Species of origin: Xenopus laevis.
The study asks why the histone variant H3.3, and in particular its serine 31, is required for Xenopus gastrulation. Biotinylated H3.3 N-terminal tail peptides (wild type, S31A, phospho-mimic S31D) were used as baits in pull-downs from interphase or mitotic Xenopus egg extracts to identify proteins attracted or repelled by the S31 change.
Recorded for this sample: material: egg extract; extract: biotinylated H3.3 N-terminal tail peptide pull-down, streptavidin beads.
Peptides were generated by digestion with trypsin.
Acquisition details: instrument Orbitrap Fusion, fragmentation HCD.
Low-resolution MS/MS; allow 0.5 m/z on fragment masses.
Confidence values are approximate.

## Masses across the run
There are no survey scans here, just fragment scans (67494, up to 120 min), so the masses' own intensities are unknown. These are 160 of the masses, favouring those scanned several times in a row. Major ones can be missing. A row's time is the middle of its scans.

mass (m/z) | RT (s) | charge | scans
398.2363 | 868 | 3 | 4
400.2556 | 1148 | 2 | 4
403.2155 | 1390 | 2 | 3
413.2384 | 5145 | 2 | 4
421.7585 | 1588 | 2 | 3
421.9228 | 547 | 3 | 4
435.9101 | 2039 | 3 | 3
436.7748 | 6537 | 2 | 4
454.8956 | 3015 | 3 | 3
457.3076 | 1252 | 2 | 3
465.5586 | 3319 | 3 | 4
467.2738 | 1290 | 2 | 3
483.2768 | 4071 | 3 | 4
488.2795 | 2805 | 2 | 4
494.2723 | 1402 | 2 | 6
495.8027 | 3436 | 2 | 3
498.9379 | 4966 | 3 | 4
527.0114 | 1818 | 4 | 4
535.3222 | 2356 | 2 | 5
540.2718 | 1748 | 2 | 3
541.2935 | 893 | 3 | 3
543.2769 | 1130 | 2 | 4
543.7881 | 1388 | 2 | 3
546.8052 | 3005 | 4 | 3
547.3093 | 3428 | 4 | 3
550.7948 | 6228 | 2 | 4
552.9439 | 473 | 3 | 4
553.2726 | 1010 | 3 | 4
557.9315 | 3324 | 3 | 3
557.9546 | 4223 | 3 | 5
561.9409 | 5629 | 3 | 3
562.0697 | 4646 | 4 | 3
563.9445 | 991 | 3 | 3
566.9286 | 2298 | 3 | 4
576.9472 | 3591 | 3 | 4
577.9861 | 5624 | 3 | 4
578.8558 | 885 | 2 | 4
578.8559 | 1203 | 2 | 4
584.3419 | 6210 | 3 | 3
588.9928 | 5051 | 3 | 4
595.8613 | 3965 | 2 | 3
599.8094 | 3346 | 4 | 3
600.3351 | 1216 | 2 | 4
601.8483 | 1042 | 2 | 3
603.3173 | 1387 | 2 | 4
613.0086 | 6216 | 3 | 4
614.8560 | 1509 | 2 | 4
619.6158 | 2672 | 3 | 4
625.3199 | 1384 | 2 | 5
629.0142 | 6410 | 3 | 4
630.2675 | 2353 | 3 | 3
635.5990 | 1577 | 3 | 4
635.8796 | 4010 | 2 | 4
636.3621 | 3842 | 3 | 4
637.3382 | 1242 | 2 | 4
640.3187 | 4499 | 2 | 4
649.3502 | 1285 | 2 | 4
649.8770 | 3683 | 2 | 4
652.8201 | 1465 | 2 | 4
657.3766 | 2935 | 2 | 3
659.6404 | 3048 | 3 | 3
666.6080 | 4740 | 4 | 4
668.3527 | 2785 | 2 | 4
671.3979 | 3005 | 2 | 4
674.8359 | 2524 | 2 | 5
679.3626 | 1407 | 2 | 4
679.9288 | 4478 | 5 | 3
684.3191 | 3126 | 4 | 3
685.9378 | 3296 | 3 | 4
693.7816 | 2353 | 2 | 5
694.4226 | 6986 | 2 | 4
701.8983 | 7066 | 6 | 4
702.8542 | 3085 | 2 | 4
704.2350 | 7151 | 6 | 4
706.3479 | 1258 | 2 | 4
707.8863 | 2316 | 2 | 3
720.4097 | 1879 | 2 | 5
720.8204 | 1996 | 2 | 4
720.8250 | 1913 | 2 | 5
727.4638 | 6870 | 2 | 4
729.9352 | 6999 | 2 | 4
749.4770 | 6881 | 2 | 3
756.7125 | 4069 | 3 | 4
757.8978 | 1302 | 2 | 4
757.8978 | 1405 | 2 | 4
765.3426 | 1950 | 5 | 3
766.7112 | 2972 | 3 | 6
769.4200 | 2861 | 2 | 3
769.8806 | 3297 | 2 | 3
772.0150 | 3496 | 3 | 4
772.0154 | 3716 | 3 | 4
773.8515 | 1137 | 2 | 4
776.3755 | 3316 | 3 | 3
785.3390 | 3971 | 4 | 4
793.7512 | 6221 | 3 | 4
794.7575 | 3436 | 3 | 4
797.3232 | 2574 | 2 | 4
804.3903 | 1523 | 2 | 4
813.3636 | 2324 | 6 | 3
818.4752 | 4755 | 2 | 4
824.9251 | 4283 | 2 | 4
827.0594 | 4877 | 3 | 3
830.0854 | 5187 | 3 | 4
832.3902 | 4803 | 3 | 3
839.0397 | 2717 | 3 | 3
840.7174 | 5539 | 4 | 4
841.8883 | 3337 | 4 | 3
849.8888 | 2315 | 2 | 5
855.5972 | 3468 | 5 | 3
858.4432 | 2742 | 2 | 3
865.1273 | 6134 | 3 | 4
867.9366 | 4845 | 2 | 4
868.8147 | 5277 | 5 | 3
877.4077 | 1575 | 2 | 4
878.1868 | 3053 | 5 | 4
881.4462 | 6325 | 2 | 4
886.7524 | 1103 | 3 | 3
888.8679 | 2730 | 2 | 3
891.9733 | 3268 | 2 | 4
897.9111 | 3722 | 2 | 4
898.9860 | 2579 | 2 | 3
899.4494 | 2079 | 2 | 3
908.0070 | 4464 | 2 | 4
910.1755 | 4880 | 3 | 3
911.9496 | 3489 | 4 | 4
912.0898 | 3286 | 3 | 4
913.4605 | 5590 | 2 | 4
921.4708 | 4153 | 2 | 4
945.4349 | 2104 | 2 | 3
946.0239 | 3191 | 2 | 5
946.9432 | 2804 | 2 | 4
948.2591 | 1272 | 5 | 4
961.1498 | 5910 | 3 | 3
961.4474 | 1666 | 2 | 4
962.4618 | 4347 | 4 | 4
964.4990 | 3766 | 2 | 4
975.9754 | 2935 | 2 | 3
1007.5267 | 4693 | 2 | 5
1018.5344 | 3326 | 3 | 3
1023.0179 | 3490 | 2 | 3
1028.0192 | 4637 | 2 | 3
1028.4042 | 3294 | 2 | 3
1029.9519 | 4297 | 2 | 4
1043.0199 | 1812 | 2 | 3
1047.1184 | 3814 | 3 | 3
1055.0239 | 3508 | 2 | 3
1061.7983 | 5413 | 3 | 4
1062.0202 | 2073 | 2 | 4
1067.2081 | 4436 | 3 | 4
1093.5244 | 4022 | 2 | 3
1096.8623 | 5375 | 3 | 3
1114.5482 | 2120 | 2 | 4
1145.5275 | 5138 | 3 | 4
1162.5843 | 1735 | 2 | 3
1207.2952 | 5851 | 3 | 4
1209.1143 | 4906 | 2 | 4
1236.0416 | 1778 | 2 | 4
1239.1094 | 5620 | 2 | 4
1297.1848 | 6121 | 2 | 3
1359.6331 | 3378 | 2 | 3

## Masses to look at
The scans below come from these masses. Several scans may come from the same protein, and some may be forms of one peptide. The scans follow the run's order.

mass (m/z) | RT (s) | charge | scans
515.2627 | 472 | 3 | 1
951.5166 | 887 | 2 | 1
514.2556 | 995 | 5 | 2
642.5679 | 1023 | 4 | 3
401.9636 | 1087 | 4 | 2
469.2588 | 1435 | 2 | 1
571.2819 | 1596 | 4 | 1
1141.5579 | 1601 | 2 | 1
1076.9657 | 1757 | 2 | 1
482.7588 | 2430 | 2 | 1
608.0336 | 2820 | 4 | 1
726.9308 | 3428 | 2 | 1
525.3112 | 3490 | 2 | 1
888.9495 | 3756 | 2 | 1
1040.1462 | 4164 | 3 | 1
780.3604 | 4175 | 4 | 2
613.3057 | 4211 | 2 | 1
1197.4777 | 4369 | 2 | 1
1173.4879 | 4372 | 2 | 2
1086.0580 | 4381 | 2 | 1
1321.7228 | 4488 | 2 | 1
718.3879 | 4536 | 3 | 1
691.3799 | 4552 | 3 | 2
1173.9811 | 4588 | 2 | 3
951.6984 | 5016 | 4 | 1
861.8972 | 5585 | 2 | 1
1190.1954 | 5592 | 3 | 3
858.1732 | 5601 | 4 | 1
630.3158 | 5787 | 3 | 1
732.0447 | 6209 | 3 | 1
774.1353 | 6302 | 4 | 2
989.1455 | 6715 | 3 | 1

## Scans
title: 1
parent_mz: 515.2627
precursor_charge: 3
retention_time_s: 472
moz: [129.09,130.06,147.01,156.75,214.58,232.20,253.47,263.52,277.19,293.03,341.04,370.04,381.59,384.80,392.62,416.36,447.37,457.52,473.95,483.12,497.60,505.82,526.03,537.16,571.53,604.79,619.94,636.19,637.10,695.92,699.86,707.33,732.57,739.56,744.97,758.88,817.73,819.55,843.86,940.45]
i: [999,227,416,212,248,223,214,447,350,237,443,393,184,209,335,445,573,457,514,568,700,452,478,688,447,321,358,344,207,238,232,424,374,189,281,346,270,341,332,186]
Fragment assignments: none made
Top candidate: unassigned

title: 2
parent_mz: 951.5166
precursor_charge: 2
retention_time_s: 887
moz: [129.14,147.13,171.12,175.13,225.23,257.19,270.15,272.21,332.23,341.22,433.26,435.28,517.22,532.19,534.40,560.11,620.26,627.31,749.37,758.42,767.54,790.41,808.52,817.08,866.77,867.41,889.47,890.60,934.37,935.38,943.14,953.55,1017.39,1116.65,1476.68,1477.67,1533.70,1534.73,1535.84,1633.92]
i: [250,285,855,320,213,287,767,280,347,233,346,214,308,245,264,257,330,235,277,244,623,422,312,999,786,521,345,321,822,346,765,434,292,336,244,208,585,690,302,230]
Fragment assignments: 147.13 y1 +K, 332.23 y3 +GQ, 433.26 y4 +T, 790.41 y7 +TQQ, 889.47 y8 +V, 1017.39 y9 +K, 1116.65 y10 +V, 1476.68 y14, 1533.70 y15 +G, 767.54 y15++, 817.08 y16++ +V, 866.77 y17++ +V, 171.12 b2 +AV, 270.15 b3 +V, 129.14 y1-H2O, 257.19 y2-H2O, 867.41 b10-H2O, 341.22 a4, 758.42 a9 or y15-H2O++, 1477.67 y14 isotope, 1534.73 y15 isotope
Top candidate: AVVVGGSTDVKVTQQTGQK (almost certain, 99%)
Protein: Intracellular hyaluronan-binding protein 4.S (habp4.S, Q6NRY1)

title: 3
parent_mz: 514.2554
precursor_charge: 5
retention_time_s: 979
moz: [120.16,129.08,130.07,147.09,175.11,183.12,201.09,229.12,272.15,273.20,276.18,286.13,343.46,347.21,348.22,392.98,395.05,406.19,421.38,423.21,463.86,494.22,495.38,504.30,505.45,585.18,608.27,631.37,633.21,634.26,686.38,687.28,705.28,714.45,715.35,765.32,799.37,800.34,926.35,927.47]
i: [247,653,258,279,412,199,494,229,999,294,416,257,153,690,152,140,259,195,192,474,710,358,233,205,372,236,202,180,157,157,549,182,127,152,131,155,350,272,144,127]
Fragment assignments: 175.11 y1 +R, 276.18 y2 +T, 347.21 y3 +A, 494.22 y4 +F, 608.27 y5 +N, 286.13 b2 +ER, 423.21 b3 +H, 926.35 b8, 463.86 b8++, 631.37 b11++ +VVH, 421.38 b11+++, 705.28 y6-NH3, 406.19 b3-NH3 or b7++, 120.16 immonium F
Top candidate: ERHPGSFDVVHVKDANGNNFATR (highly likely, 90%)
Protein: Small ribosomal subunit protein eS4 (rps4, P49401)

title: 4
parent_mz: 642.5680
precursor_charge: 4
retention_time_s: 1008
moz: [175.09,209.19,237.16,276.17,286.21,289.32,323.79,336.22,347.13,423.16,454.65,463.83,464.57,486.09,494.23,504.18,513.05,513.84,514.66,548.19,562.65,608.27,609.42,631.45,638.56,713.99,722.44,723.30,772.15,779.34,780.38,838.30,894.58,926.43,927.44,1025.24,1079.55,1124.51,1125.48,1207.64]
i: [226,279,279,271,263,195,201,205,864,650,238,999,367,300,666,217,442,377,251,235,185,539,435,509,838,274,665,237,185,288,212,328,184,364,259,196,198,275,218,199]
Same neutral mass as scan 3, in a different charge state and at about the same time. Recurring here: scan 3's b8, b8++, b11++, y1, y2, y3, y4 and y5.
Fragment assignments: 175.09 y1 +R, 276.17 y2 +T, 347.13 y3 +A, 494.23 y4 +F, 608.27 y5 +N, 779.34 y7 +GN, 1079.55 y10 +DAN, 1207.64 y11 +K, 772.15 y14++ +VHV, 548.19 y15+++ +V, 286.21 b2 +ER, 423.16 b3 +H, 289.32 b5++ +PG, 926.43 b8 +SFD, 463.83 b8++, 1124.51 b10 +VV, 562.65 b10++, 631.45 b11++ +H, 838.30 b15++, 722.44 y13++ or y6, 927.44 b8 isotope, 1125.48 b10 isotope
Top candidate: ERHPGSFDVVHVKDANGNNFATR (almost certain, 99%)
Protein: Small ribosomal subunit protein eS4 (rps4, P49401)

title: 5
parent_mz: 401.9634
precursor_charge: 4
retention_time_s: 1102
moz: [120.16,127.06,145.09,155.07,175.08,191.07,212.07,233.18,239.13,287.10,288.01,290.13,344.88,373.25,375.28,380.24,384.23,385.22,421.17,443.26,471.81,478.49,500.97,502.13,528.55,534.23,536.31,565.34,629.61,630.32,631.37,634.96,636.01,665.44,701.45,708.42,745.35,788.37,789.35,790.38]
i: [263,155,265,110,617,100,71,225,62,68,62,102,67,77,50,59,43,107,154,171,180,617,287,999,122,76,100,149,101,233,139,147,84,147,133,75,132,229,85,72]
Fragment assignments: 175.08 y1 +R, 290.13 y2 +D, 421.17 y3 +M, 534.23 y4 +I, 745.35 y6 +PN, 373.25 y6++, 500.97 y8++ +VR, 565.34 y9++ +E, 478.49 y11+++ +FR, 502.13 y12+++ +A, 536.31 b9++, 630.32 y5-H2O, 155.07 b2-H2O, 145.09 a2, 120.16 immonium F
Top candidate: TAFREVRPNIMDR (almost certain, 99%)
Protein: Intracellular hyaluronan-binding protein 4.S (habp4.S, Q6NRY1)

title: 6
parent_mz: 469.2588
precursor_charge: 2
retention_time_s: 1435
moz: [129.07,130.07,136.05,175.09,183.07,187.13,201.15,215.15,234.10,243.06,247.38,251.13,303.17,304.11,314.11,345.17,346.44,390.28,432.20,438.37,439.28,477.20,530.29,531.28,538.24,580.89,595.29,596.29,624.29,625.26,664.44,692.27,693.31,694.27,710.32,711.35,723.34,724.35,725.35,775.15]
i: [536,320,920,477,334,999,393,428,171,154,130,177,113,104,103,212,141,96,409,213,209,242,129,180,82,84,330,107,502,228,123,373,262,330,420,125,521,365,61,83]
Fragment assignments: 175.09 y1 +R, 390.28 y3 +QS, 477.20 y4 +S, 624.29 y5 +F, 723.34 y6 +V, 215.15 b2 +TL, 314.11 b3 +V, 530.29 b5-H2O, 187.13 a2, 625.26 y5 isotope
Top candidate: TLVFSQSR (highly likely, 85%)
Protein: DNA excision repair protein ERCC-6-like (ercc6l.L, A0A1L8F6K3)

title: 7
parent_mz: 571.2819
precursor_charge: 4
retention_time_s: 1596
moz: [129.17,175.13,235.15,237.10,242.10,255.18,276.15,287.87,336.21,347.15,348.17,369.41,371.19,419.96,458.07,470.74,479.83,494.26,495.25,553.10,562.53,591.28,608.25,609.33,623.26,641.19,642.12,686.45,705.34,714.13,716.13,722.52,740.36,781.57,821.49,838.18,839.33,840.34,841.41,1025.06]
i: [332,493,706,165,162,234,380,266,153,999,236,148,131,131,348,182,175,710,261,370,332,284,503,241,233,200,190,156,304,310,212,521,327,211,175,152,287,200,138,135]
Against scan 3, the neutral mass is about 285.14 Da lighter. The peaks in common include that scan's y1, y2, y3, y4 and y5. Shifted by that mass: scan 3's b8 to 641.19 (b6 here).
Fragment assignments: 175.13 y1 +R, 276.15 y2 +T, 347.15 y3 +A, 494.26 y4 +F, 608.25 y5 +N, 722.52 y13++, 821.49 y15++ +VV, 235.15 b2 +HP, 641.19 b6, 740.36 b7 +V, 839.33 b8 +V, 838.18 b16++, 591.28 y5-NH3, 705.34 y6-NH3, 623.26 b6-H2O, 686.45 b13-H2O++, 495.25 y4 isotope, 609.33 y5 isotope, 840.34 b8 isotope
Top candidate: HPGSFDVVHVKDANGNNFATR (almost certain, 99%)
Protein: Small ribosomal subunit protein eS4 (rps4, P49401)

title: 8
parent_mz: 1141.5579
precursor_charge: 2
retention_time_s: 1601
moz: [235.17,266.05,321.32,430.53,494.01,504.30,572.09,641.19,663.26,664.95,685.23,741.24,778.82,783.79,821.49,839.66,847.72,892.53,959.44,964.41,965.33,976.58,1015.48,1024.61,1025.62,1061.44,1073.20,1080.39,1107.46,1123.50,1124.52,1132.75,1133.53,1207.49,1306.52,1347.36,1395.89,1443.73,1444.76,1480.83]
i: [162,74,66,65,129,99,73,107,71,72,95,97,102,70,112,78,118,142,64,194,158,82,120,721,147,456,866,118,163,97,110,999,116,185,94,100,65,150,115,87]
Same neutral mass as scan 7, at another charge and at about the same time. Shared peaks include scan 7's b2, b6 and y4.
Fragment assignments: 494.01 y4, 964.41 y9, 1207.49 y11 +KD, 1306.52 y12 +V, 1443.73 y13 +H, 1024.61 y19++, 1073.20 y20++ +P, 235.17 b2 +HP, 641.19 b6, 976.58 b9 +VVH, 1061.44 y10-H2O, 1015.48 y19-H2O++, 821.49 y15++ or b8-H2O, 1132.75 precursor-H2O++, 1444.76 y13 isotope
Top candidate: HPGSFDVVHVKDANGNNFATR (highly likely, 90%)
Protein: Small ribosomal subunit protein eS4 (rps4, P49401)

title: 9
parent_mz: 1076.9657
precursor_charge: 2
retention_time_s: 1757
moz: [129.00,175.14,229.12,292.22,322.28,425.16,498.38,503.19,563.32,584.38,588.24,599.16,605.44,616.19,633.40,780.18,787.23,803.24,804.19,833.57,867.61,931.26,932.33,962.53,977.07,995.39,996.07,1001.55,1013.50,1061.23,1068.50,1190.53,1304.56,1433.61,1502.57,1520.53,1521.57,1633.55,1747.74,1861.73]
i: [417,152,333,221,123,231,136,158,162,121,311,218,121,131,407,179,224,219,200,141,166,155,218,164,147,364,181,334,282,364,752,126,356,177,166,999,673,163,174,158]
Fragment assignments: 175.14 y1 +R, 322.28 y2 +F, 425.16 y3 +C, 588.24 y4 +Y, 803.24 y6 +SQ, 932.33 y7 +E, 1061.23 y8 +E, 1190.53 y9 +E, 1304.56 y10 +N, 1433.61 y11 +E, 1520.53 y12 +S, 1633.55 y13 +I, 1747.74 y14 +N, 1861.73 y15 +N, 931.26 y15++, 995.39 y16++ +K, 292.22 b2 +YK, 633.40 b5 +NNI, 1502.57 y12-H2O, 503.19 b4-NH3, 616.19 b5-NH3, 605.44 a5, 1521.57 y12 isotope
Top candidate: YKNNISENEEESQYCFR (almost certain, 99%)
Protein: Intracellular hyaluronan-binding protein 4.S (habp4.S, Q6NRY1)

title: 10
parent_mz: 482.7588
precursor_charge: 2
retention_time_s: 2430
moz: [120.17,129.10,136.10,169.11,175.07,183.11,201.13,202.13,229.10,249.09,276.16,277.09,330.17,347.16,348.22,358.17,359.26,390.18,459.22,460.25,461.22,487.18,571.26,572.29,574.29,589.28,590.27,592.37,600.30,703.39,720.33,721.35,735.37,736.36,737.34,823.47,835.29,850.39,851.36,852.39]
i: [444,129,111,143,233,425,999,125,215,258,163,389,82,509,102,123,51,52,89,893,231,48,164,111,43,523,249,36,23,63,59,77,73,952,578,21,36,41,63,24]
Fragment assignments: 175.07 y1 +R, 276.16 y2 +T, 347.16 y3 +A, 460.25 y4 +L, 589.28 y5 +E, 736.36 y6 +F, 835.29 y7 +V, 229.10 b2 +EV, 330.17 y3-NH3, 571.26 y5-H2O, 358.17 b3-H2O, 487.18 b4-H2O, 600.30 b5-H2O, 201.13 a2, 120.17 immonium F, 461.22 y4 isotope, 590.27 y5 isotope, 737.34 y6 isotope
Top candidate: EVFELATR (almost certain, 99%)
Protein: MGC64296 protein (rhoa.L, Q7SZA9)

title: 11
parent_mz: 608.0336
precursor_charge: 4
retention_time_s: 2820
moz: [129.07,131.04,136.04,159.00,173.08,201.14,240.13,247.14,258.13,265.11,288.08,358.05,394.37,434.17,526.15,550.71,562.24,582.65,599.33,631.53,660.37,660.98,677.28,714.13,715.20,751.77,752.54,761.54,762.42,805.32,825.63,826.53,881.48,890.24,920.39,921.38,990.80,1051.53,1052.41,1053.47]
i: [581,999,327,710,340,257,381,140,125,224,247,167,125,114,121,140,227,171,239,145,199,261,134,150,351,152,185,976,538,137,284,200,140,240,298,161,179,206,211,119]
Fragment assignments: 434.17 y3 +QMR, 562.24 y4 +K, 677.28 y5 +D, 805.32 y6 +Q, 920.39 y7 +D, 1051.53 y8 +M, 526.15 y8++, 582.65 y9++ +I, 761.54 y12++ +PME, 825.63 y13++ +K, 550.71 y13+++, 631.53 y15+++ +IE, 159.00 b2 +SA, 288.08 b3 +E, 131.04 a2, 752.54 y12-H2O++ or b19+++, 890.24 y14++ or b8-H2O, 136.04 immonium Y, 921.38 y7 isotope
Top candidate: SAEYSIEKPMEIMDQDKQMR (almost certain, 99%)
Protein: Intracellular hyaluronan-binding protein 4.S (habp4.S, Q6NRY1)

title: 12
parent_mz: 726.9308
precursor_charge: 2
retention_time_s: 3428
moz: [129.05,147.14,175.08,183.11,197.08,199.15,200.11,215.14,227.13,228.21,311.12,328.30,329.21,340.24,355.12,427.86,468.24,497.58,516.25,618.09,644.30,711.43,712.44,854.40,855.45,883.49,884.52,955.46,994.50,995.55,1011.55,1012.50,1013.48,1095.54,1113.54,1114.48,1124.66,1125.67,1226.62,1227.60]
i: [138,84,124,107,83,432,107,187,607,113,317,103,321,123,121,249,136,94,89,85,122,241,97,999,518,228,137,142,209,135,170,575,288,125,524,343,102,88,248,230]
Fragment assignments: 175.08 y1 +R, 516.25 y4 +NNL, 644.30 y5 +Q, 854.40 y7 +PI, 427.86 y7++, 955.46 y8 +T, 1012.50 y9 +G, 1113.54 y10 +T, 1226.62 y11 +L, 227.13 b2 +IL, 340.24 b3 +L, 994.50 y9-H2O, 1095.54 y10-H2O, 199.15 a2, 855.45 y7 isotope, 995.55 y9-H2O isotope, 1013.48 y9 isotope, 1114.48 y10 isotope, 1227.60 y11 isotope
Top candidate: ILLTGTPIQNNLR (almost certain, 99%)
Protein: DNA excision repair protein ERCC-6-like (ercc6l.L, A0A1L8F6K3)

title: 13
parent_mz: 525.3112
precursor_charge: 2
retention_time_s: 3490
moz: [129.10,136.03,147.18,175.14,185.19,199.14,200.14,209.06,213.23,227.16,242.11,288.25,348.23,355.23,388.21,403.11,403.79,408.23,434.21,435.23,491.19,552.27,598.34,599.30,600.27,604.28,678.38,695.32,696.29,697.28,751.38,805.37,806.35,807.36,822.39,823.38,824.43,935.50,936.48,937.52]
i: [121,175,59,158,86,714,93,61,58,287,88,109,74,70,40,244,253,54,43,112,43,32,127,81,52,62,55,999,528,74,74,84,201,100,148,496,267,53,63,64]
Fragment assignments: 175.14 y1 +R, 288.25 y2 +L, 435.23 y3 +F, 598.34 y4 +Y, 695.32 y5 +P, 348.23 y5++, 823.38 y6 +Q, 936.48 y7 +I, 227.16 b2 +II, 355.23 b3 +Q, 678.38 y5-NH3, 806.35 y6-NH3, 209.06 b2-H2O, 434.21 b4-H2O, 199.14 a2, 136.03 immonium Y, 696.29 y5 isotope, 807.36 y6-NH3 isotope, 824.43 y6 isotope
Top candidate: IIQPYFLR (almost certain, 99%)
Protein: DNA excision repair protein ERCC-6-like (ercc6l.L, A0A1L8F6K3)

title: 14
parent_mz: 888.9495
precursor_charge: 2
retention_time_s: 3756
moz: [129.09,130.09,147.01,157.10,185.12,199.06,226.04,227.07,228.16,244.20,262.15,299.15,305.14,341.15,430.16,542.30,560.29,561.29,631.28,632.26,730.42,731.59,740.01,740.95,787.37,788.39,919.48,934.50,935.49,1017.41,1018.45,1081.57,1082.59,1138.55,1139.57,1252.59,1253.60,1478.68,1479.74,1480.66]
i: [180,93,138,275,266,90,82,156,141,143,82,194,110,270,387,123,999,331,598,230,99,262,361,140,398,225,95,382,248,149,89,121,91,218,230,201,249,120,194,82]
Fragment assignments: 147.01 y1 +K, 305.14 y3 +SA, 560.29 y6 +PGT, 631.28 y7 +A, 730.42 y8 +V, 787.37 y9 +G, 934.50 y10 +F, 1081.57 y11 +F, 1138.55 y12 +G, 1252.59 y13 +N, 1478.68 y15 +PE, 740.01 y15++, 185.12 b2 +AI, 299.15 b3 +N, 129.09 y1-H2O, 542.30 y6-H2O, 157.10 a2, 561.29 y6 isotope, 632.26 y7 isotope, 788.39 y9 isotope, 935.49 y10 isotope, 1082.59 y11 isotope
Top candidate: AINPENGFFGVAPGTSAK (almost certain, 99%)
Protein: phosphoenolpyruvate carboxykinase (GTP) (pck2.L, Q6INJ3)

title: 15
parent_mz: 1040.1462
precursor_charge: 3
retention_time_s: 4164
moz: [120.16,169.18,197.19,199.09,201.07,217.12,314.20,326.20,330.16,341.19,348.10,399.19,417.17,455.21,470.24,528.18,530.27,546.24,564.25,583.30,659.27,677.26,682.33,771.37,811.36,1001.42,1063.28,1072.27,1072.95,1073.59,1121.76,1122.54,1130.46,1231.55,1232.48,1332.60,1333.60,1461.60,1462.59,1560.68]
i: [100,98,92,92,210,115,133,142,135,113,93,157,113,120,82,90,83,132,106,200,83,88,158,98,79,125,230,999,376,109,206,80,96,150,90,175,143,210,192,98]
Fragment assignments: 341.19 y3 +HGK, 470.24 y4 +E, 771.37 y7 +ATE, 1001.42 y9 +TE, 1130.46 y10 +E, 1231.55 y11 +T, 1332.60 y12 +T, 1461.60 y13 +E, 1560.68 y14 +V, 1072.27 y19++, 1121.76 y20++ +V, 201.07 b2 +EA, 348.10 b3 +F, 564.25 b5 +SE, 677.26 b6 +I, 1073.59 b10, 682.33 y6-H2O, 330.16 b3-H2O, 417.17 b4-H2O, 546.24 b5-H2O, 659.27 b6-H2O, 120.16 immonium F, 1232.48 y11 isotope, 1333.60 y12 isotope, 1462.59 y13 isotope
Top candidate: EAFSEIEAVPVEEQVETTETEATEEHGK (almost certain, 99%)
Protein: Intracellular hyaluronan-binding protein 4.S (habp4.S, Q6NRY1)

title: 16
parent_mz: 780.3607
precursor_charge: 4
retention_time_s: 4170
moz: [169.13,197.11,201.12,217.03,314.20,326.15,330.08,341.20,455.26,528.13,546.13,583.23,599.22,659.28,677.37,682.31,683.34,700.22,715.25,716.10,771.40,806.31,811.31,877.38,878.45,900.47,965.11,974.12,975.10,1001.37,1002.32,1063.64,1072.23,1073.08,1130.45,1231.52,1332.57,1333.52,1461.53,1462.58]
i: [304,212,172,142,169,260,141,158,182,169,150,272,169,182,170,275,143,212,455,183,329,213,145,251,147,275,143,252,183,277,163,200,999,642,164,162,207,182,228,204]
Same neutral mass as scan 15, in a different charge state and at about the same time. The peaks in common include that scan's y3, y7, y9, y10, y11, y12, y13 and y19++.
Fragment assignments: 341.20 y3 +HGK, 599.22 y5 +EE, 700.22 y6 +T, 771.40 y7 +A, 900.47 y8 +E, 1001.37 y9 +T, 1130.45 y10 +E, 1231.52 y11 +T, 1332.57 y12 +T, 1461.53 y13 +E, 974.12 y17++, 1072.23 y19++ +PV, 715.25 y19+++, 201.12 b2 +EA, 677.37 b6, 806.31 b7 +E, 877.38 b8 +A, 682.31 y6-H2O, 965.11 y17-H2O++, 330.08 b3-H2O, 546.13 b5-H2O, 659.28 b6-H2O, 683.34 y6-H2O isotope, 878.45 b8 isotope, 1002.32 y9 isotope, 1333.52 y12 isotope, 1462.58 y13 isotope
Top candidate: EAFSEIEAVPVEEQVETTETEATEEHGK (almost certain, 99%)
Protein: Intracellular hyaluronan-binding protein 4.S (habp4.S, Q6NRY1)

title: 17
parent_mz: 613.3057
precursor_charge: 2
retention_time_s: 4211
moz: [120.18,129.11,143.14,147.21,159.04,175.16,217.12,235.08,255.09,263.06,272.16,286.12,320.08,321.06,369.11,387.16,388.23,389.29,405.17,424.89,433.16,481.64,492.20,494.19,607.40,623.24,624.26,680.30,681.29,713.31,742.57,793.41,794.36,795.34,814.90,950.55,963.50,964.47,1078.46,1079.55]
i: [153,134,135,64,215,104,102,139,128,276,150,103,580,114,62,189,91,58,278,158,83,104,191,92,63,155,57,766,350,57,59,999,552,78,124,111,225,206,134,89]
Fragment assignments: 175.16 y1 +R, 272.16 y2 +P, 492.20 y4 +GY, 623.24 y5 +M, 680.30 y6 +G, 793.41 y7 +L, 963.50 y9 +GI, 1078.46 y10 +D, 263.06 b2 +FD, 320.08 b3 +G, 433.16 b4 +I, 255.09 y2-NH3, 235.08 a2, 405.17 a4, 624.26 y5 isotope, 681.29 y6 isotope, 794.36 y7 isotope, 1079.55 y10 isotope
Top candidate: FDGILGMGYPR (almost certain, 99%)
Protein: Cathepsin D (ctsd.S, Q52KV1)

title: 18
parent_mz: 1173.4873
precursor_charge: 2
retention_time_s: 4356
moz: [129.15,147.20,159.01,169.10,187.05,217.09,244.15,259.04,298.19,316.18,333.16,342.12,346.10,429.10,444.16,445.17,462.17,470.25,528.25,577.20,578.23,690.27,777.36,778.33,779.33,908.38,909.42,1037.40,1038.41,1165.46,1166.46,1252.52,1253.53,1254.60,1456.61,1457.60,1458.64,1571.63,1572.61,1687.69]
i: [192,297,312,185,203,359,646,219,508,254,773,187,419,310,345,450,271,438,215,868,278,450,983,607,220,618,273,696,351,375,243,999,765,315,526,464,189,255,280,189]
Fragment assignments: 147.20 y1 +K, 333.16 y2 +W, 462.17 y3 +E, 577.20 y4 +D, 690.27 y5 +L, 777.36 y6 +S, 908.38 y7 +M, 1037.40 y8 +E, 1165.46 y9 +Q, 1252.52 y10 +S, 1456.61 y12 +GF, 1571.63 y13 +D, 187.05 b2 +VS, 445.17 b4 +EE, 129.15 y1-H2O, 444.16 y3-H2O, 169.10 b2-H2O, 298.19 b3-H2O, 528.25 b5-H2O, 316.18 b3 or y2-NH3, 578.23 y4 isotope, 778.33 y6 isotope, 909.42 y7 isotope, 1038.41 y8 isotope, 1166.46 y9 isotope, 1253.53 y10 isotope, 1457.60 y12 isotope, 1572.61 y13 isotope
Top candidate: VSEETNDDGFSQEMSLDEWK (almost certain, 99%)
Protein: Intracellular hyaluronan-binding protein 4.S (habp4.S, Q6NRY1)

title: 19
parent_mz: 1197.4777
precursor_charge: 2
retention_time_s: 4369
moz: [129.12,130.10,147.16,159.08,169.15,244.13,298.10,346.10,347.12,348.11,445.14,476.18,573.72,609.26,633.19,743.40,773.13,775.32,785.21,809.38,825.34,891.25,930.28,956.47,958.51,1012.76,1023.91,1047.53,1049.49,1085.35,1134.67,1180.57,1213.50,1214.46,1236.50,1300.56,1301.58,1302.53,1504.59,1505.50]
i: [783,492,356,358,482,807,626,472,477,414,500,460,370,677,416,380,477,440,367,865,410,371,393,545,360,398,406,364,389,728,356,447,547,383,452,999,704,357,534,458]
Relative to scan 18, the neutral mass is about 47.98 Da heavier. Shared peaks include that scan's b4 and y1. Shifted by that mass: scan 18's y7 to 956.47, y8 to 1085.35, y9 to 1213.50, y10 to 1300.56, y12 to 1504.59.
Fragment assignments: 147.16 y1 +K, 609.26 y4 +DEW(+31.99), 809.38 y6 +SL, 956.47 y7 +M(+15.99), 1085.35 y8 +E, 1213.50 y9 +Q, 1300.56 y10 +S, 1504.59 y12 +GF, 445.14 b4, 775.32 b7 +TND, 129.12 y1-H2O, 347.12 y2-H2O, 169.15 b2-H2O, 298.10 b3-H2O, 159.08 a2, 1214.46 y9 isotope, 1301.58 y10 isotope, 1505.50 y12 isotope
Top candidate: VSEETNDDGFSQEM(+15.99)SLDEW(+31.99)K (highly likely, 90%)
Protein: Intracellular hyaluronan-binding protein 4.S (habp4.S, Q6NRY1)

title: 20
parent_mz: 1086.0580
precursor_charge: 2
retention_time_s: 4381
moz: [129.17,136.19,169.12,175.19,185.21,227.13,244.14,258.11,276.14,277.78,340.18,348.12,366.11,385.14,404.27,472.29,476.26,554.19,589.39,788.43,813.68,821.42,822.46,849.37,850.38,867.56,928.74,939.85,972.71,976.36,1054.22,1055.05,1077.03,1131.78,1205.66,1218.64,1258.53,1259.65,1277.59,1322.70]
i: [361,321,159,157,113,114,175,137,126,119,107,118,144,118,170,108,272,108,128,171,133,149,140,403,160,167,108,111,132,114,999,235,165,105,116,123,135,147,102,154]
Fragment assignments: 276.14 y2 +EK, 476.26 y4 +SI, 589.39 y5 +I, 1322.70 y12, 472.29 b4, 849.37 b7 +ITY, 129.17 y1-H2O, 258.11 y2-H2O, 340.18 b3-NH3, 821.42 a7, 1077.03 precursor-H2O++, 136.19 immonium Y, 850.38 b7 isotope
Top candidate: VRTDITYPAGFM(+15.99)DVISIEK (highly likely, 90%)
Protein: Small ribosomal subunit protein eS4 (rps4, P49401)

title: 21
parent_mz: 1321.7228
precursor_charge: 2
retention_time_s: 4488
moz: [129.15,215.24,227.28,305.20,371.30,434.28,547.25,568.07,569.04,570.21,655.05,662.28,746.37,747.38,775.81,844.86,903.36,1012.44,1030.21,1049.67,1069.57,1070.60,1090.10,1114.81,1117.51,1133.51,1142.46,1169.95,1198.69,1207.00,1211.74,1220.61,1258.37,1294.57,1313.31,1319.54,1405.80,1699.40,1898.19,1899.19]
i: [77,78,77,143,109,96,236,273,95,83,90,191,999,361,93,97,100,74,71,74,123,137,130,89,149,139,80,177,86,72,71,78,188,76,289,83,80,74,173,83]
Fragment assignments: 305.20 y3 +TGK, 434.28 y4 +E, 547.25 y5 +L, 662.28 y6 +D, 903.36 y8 +QI, 1117.51 y10 +TI, 215.24 b2 +TI, 371.30 b3 +R, 746.37 b6 +YPD, 1069.57 b9 +PLI, 1220.61 b21++, 129.15 y1-H2O, 1169.95 b20++ or a10, 747.38 b6 isotope
Top candidate: TIRYPDPLIKVNDTIQIDLETGK (almost certain, 99%)
Protein: Small ribosomal subunit protein eS4 (rps4, P49401)

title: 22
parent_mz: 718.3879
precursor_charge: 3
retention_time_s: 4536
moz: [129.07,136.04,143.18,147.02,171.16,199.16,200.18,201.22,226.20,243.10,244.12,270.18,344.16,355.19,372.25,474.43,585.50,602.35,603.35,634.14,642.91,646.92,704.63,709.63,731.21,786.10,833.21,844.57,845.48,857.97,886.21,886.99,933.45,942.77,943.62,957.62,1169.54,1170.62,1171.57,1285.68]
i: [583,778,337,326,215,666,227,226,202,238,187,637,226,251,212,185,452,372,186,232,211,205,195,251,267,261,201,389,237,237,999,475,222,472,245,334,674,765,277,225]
Fragment assignments: 147.02 y1 +K, 602.35 y5, 731.21 y6 +E, 844.57 y7 +L, 957.62 y8 +I, 1169.54 y10 +PD, 585.50 y10++, 642.91 y11++ +D, 886.21 y17++, 942.77 y18++ +I, 270.18 b3 +VGI, 372.25 y3-NH3, 933.45 y18-H2O++, 355.19 a4, 129.07 a2 or y1-H2O, 603.35 y5 isotope, 845.48 y7 isotope
Top candidate: VGIIGGSGLDDPDILEGRLEK (highly likely, 90%)
Protein: S-methyl-5'-thioadenosine phosphorylase (mtap.L, A0A1L8HXY5)

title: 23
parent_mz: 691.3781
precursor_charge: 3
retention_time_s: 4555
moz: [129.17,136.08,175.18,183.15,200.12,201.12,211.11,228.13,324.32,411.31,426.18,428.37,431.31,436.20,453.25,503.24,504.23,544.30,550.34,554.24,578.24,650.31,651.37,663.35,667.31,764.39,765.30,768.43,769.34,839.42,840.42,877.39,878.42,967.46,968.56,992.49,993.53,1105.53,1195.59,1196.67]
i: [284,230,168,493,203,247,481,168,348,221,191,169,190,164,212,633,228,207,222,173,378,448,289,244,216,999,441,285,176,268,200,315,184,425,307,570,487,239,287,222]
Fragment assignments: 175.18 y1 +R, 503.24 y5, 650.31 y6 +F, 764.39 y7 +N, 877.39 y8 +I, 992.49 y9 +D, 1105.53 y10 +L, 554.24 b5, 667.31 b6 +I, 768.43 b7 +T, 839.42 b8 +A, 967.46 b9 +Q, 1195.59 b11 +LD, 228.13 y2-H2O, 544.30 y10-H2O++, 411.31 a4 or b8-H2O++, 504.23 y5 isotope, 765.30 y7 isotope, 769.34 b7 isotope, 878.42 y8 isotope, 968.56 b9 isotope, 1196.67 b11 isotope
Top candidate: KPVNDITAQLDINFGSLAR (almost certain, 99%)
Protein: Intracellular hyaluronan-binding protein 4.S (habp4.S, Q6NRY1)

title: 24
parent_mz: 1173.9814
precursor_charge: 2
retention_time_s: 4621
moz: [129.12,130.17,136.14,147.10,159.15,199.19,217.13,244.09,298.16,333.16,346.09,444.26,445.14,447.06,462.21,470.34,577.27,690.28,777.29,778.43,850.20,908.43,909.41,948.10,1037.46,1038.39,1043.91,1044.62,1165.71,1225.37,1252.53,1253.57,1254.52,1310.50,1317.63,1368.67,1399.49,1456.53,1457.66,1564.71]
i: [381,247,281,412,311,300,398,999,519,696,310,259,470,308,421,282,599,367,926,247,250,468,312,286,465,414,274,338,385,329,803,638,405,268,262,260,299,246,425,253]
Relative to scan 18, this peptide measures about 0.99 Da heavier. Recurring here: that scan's y3, y4, y5, y6, y7, y8, y10 and y12.
Fragment assignments: 147.10 y1 +K, 333.16 y2 +W, 462.21 y3 +E, 577.27 y4 +D, 690.28 y5 +L, 777.29 y6 +S, 908.43 y7 +M, 1037.46 y8 +E, 1252.53 y10 +SQ, 1399.49 y11 +F, 1456.53 y12 +G, 445.14 b4, 1310.50 b12, 129.12 y1-H2O, 444.26 y3-H2O, 298.16 b3-H2O, 778.43 y6 isotope, 909.41 y7 isotope, 1253.57 y10 isotope
Top candidate: VSEETN(+0.98)DDGFSQEMSLDEWK (highly likely, 85%); or VSEETNDDGFSQ(+0.98)EMSLDEWK (less likely, 5%)
Protein: Intracellular hyaluronan-binding protein 4.S (habp4.S, Q6NRY1)

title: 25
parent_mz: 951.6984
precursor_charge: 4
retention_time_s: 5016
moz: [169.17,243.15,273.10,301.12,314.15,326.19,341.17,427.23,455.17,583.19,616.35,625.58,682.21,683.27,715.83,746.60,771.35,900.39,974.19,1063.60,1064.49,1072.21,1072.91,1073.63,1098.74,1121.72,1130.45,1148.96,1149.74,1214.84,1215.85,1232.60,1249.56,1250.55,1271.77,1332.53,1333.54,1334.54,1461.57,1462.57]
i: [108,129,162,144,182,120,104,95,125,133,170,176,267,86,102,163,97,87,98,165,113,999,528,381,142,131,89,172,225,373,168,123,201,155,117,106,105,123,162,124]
Against scan 15, the neutral mass is about 685.35 Da heavier. Recurring here: scan 15's y3, y7, y10, y12, y13, y19++ and y20++. Shifted by that mass: scan 15's b5 to 1249.56 (b11 here).
Fragment assignments: 341.17 y3 +HGK, 771.35 y7, 900.39 y8 +E, 1130.45 y10 +ET, 1332.53 y12 +TT, 1461.57 y13 +E, 974.19 y17++, 1072.21 y19++ +PV, 1121.72 y20++ +V, 1149.74 y31+++, 301.12 b2 +NW, 1249.56 b11, 625.58 b11++, 746.60 b13++ +IE, 427.23 b4-H2O, 1232.60 b11-NH3, 273.10 a2, 616.35 y11++ or b11-H2O++, 682.21 y6-H2O or b12++, 1250.55 b11 isotope, 1333.54 y12 isotope, 1462.57 y13 isotope
Top candidate: NWGSIKEAFSEIEAVPVEEQVETTETEATEEHGK (highly likely, 90%)
Protein: Intracellular hyaluronan-binding protein 4.S (habp4.S, Q6NRY1)

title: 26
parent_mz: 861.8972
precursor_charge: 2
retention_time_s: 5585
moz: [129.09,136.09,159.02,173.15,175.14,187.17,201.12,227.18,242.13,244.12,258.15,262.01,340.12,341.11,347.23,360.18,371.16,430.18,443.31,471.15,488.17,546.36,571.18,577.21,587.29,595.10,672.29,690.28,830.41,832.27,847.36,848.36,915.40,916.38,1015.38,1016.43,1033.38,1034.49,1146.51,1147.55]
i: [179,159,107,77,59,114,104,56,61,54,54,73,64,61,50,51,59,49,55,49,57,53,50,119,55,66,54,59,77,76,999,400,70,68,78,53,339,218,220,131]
Fragment assignments: 175.14 y1 +R, 360.18 y3 +NA, 546.36 y5 +GE, 847.36 y8 +PGF, 1033.38 y9 +W, 1146.51 y10 +L, 187.17 b2 +DA, 430.18 b5 +EGG, 577.21 b6 +F, 690.28 b7 +L, 471.15 y4-H2O, 830.41 y8-NH3, 1015.38 y9-H2O, 672.29 b7-H2O, 848.36 y8 isotope, 1034.49 y9 isotope, 1147.55 y10 isotope
Top candidate: DAEGGFLWPGFGENAR (almost certain, 99%)
Protein: phosphoenolpyruvate carboxykinase (GTP) (pck2.L, Q6INJ3)

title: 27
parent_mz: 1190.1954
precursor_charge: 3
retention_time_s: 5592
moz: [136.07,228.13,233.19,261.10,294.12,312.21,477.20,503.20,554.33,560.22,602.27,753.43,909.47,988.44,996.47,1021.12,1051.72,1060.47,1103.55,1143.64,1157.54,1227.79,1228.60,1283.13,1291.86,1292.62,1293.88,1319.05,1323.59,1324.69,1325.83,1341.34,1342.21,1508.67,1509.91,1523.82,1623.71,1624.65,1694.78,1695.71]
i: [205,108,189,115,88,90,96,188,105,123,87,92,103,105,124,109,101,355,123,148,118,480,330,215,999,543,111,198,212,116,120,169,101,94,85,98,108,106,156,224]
Fragment assignments: none made
Top candidate: unknown

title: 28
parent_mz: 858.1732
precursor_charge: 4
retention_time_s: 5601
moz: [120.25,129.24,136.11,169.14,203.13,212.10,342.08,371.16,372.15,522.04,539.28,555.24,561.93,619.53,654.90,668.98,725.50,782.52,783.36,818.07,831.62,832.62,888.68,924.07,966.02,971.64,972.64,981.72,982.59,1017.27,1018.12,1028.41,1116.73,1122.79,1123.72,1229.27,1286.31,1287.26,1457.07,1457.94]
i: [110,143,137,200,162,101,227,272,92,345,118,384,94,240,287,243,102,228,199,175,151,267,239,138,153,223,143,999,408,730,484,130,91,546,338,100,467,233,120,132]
Fragment assignments: 203.13 y2 +LA, 371.16 y4 +PA, 561.93 b9++, 619.53 b10++ +D, 668.98 b11++ +V, 725.50 b12++ +I, 782.52 b13++ +N, 924.07 b16++ +VLA, 981.72 b17++ +D, 654.90 b17+++, 1017.27 b18++ +A, 1286.31 b23++, 1457.07 b26++ +PED, 971.64 b26+++, 888.68 b15++ or b7, 1122.79 b20++ or b9, 120.25 immonium F, 372.15 y4 isotope
Top candidate: VRREEAFPHDVINVLADAPNPDDPEDFPALA (highly likely, 90%)
Protein: Intracellular hyaluronan-binding protein 4.S (habp4.S, Q6NRY1)

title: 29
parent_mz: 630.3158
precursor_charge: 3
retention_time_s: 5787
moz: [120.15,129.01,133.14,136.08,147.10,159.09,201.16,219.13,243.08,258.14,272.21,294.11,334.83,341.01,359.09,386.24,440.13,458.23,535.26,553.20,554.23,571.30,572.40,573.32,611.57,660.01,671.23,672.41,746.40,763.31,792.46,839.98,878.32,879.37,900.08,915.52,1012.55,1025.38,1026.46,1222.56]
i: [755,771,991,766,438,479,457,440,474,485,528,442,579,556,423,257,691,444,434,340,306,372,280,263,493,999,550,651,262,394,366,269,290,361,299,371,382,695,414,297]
Fragment assignments: 147.10 y1 +K, 535.26 y4 +MEQ, 763.31 y6 +DI, 878.32 y7 +D, 1025.38 y8 +F, 611.57 y10++ +PV, 660.01 y11++ +P, 201.16 b2 +IS, 571.30 b6, 386.24 y3-H2O, 746.40 y6-NH3, 272.21 a3, 120.15 immonium F, 1026.46 y8 isotope
Top candidate: ISVDGVPPVFDDIMEQK (almost certain, 99%)
Protein: Cathepsin D (ctsd.S, Q52KV1)

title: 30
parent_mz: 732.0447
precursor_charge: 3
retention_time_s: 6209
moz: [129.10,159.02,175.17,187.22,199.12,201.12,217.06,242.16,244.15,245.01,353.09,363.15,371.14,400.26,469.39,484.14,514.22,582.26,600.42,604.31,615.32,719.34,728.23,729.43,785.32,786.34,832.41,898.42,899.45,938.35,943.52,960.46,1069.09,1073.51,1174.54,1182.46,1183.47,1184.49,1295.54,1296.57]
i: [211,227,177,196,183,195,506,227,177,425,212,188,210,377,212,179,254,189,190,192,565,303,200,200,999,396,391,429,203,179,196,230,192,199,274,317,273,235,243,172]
Fragment assignments: 175.17 y1 +R, 400.26 y4 +PAG, 514.22 y5 +N, 615.32 y6 +T, 728.23 y7 +I, 785.32 y8 +G, 898.42 y9 +L, 245.01 b2 +DE, 938.35 b8, 1182.46 b10 +ML, 1295.54 b11 +I, 217.06 a2, 159.02 immonium W, 786.34 y8 isotope, 899.45 y9 isotope, 1183.47 b10 isotope, 1296.57 b11 isotope
Top candidate: DEGWLAEHMLILGITNPAGR selected as M+1 (almost certain, 99%)
Protein: phosphoenolpyruvate carboxykinase (GTP) (pck2.L, Q6INJ3)

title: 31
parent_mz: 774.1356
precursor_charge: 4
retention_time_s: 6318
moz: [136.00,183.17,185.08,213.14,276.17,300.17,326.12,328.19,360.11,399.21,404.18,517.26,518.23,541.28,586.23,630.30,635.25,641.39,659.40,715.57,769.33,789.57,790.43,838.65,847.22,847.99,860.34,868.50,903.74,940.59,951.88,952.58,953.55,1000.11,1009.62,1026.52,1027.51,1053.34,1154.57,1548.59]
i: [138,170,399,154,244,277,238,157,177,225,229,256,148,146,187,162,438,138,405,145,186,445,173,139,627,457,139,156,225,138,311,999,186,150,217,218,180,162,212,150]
Fragment assignments: 541.28 y4, 769.33 y6 +EV, 868.50 y7 +V, 1026.52 y9 +SA, 1154.57 y10 +Q, 659.40 y11++ +Y, 789.57 y13++ +FL, 847.22 y14++ +D, 903.74 y15++ +L, 951.88 y16++ +P, 635.25 y16+++, 1009.62 y17++ +D, 1053.34 y18++ +S, 276.17 b2 +FQ, 404.18 b3 +Q, 517.26 b4 +L, 630.30 b5 +L, 860.34 b7 +DD, 136.00 immonium Y, 1027.51 y9 isotope
Top candidate: FQQLLDDESDPLDFLYQSAVEVTHRK (almost certain, 99%)
Protein: Intracellular hyaluronan-binding protein 4.S (habp4.S, Q6NRY1)

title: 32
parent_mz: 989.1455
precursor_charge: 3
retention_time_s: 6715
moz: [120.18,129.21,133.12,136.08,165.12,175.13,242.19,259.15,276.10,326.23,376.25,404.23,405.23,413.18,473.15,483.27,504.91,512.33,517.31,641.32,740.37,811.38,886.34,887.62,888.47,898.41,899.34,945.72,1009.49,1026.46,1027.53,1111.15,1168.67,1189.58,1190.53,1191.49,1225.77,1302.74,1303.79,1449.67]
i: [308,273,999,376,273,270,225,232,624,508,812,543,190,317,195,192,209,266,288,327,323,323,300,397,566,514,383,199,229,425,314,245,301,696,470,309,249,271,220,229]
Against scan 31, this peptide measures about 128.10 Da lighter. Recurring here: that scan's b2, b3 and b4. Shifted by that mass: scan 31's y4 to 413.18 (y3 here), y6 to 641.32 (y5 here), y7 to 740.37 (y6 here), y9 to 898.41 (y8 here), y10 to 1026.46 (y9 here).
Fragment assignments: 175.13 y1 +R, 413.18 y3 +TH, 512.33 y4 +V, 641.32 y5 +E, 740.37 y6 +V, 811.38 y7 +A, 898.41 y8 +S, 1026.46 y9 +Q, 1189.58 y10 +Y, 1302.74 y11 +L, 1449.67 y12 +F, 945.72 y16++, 1111.15 y19++ +DES, 1168.67 y20++ +D, 276.10 b2 +FQ, 404.23 b3 +Q, 517.31 b4 +L, 1009.49 y9-NH3, 376.25 a3, 259.15 b2-NH3 or b4++, 120.18 immonium F, 136.08 immonium Y, 405.23 b3 isotope, 1027.53 y9 isotope, 1190.53 y10 isotope, 1303.79 y11 isotope
Top candidate: FQQLLDDESDPLDFLYQSAVEVTHR (almost certain, 99%)
Protein: Intracellular hyaluronan-binding protein 4.S (habp4.S, Q6NRY1)

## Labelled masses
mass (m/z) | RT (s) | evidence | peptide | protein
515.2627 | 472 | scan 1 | not assigned | -
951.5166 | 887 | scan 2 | AVVVGGSTDVKVTQQTGQK | habp4.S
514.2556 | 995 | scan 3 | ERHPGSFDVVHVKDANGNNFATR | rps4
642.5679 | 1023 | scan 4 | ERHPGSFDVVHVKDANGNNFATR | rps4
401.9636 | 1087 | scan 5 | TAFREVRPNIMDR | habp4.S
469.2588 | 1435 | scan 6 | TLVFSQSR | ercc6l.L
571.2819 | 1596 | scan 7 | HPGSFDVVHVKDANGNNFATR | rps4
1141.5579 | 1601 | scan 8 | HPGSFDVVHVKDANGNNFATR | rps4
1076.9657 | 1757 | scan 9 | YKNNISENEEESQYCFR | habp4.S
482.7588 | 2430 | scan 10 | EVFELATR | rhoa.L
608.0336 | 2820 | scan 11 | SAEYSIEKPMEIMDQDKQMR | habp4.S
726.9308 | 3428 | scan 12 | ILLTGTPIQNNLR | ercc6l.L
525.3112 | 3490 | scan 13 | IIQPYFLR | ercc6l.L
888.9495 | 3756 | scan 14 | AINPENGFFGVAPGTSAK | pck2.L
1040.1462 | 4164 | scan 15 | EAFSEIEAVPVEEQVETTETEATEEHGK | habp4.S
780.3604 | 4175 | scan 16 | EAFSEIEAVPVEEQVETTETEATEEHGK | habp4.S
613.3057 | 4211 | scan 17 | FDGILGMGYPR | ctsd.S
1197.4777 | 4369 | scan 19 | VSEETNDDGFSQEM(+15.99)SLDEW(+31.99)K | habp4.S
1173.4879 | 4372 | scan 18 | VSEETNDDGFSQEMSLDEWK | habp4.S
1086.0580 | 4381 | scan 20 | VRTDITYPAGFM(+15.99)DVISIEK | rps4
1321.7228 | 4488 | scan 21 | TIRYPDPLIKVNDTIQIDLETGK | rps4
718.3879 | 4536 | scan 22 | VGIIGGSGLDDPDILEGRLEK | mtap.L
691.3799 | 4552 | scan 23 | KPVNDITAQLDINFGSLAR | habp4.S
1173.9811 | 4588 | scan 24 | VSEETN(+0.98)DDGFSQEMSLDEWK (site uncertain) | habp4.S
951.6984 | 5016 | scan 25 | NWGSIKEAFSEIEAVPVEEQVETTETEATEEHGK | habp4.S
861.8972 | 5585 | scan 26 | DAEGGFLWPGFGENAR | pck2.L
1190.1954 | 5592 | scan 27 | not assigned | -
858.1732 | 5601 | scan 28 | VRREEAFPHDVINVLADAPNPDDPEDFPALA | habp4.S
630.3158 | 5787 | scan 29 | ISVDGVPPVFDDIMEQK | ctsd.S
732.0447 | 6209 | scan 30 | DEGWLAEHMLILGITNPAGR selected as M+1 | pck2.L
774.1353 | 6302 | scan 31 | FQQLLDDESDPLDFLYQSAVEVTHRK | habp4.S
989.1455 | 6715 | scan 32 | FQQLLDDESDPLDFLYQSAVEVTHR | habp4.S

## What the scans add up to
- Scans 2, 5, 9, 11, 15, 16, 18, 19, 23, 24, 25, 28, 31 and 32: 11 peptides of Intracellular hyaluronan-binding protein 4.S (habp4.S, Q6NRY1). These scans cover residues 30-55, 81-99, 127-159, 214-267, 300-335 and 349-379 of its 379 residues.
- Scans 3, 4, 7, 8, 20 and 21: 4 peptides of Small ribosomal subunit protein eS4 (rps4, P49401). These scans cover residues 76-94, 146-168 and 199-221 of its 263 residues.
- Scans 6, 12 and 13: 3 peptides of DNA excision repair protein ERCC-6-like (ercc6l.L, A0A1L8F6K3). These scans cover residues 264-276, 331-338 and 485-492 of its 1349 residues.
- Scans 14, 26 and 30: 3 peptides of phosphoenolpyruvate carboxykinase (GTP) (pck2.L, Q6INJ3). These scans cover residues 278-297, 346-363 and 541-556 of its 643 residues.
- Scans 17 and 29: 2 peptides of Cathepsin D (ctsd.S, Q52KV1). These scans cover residues 184-211 of its 399 residues.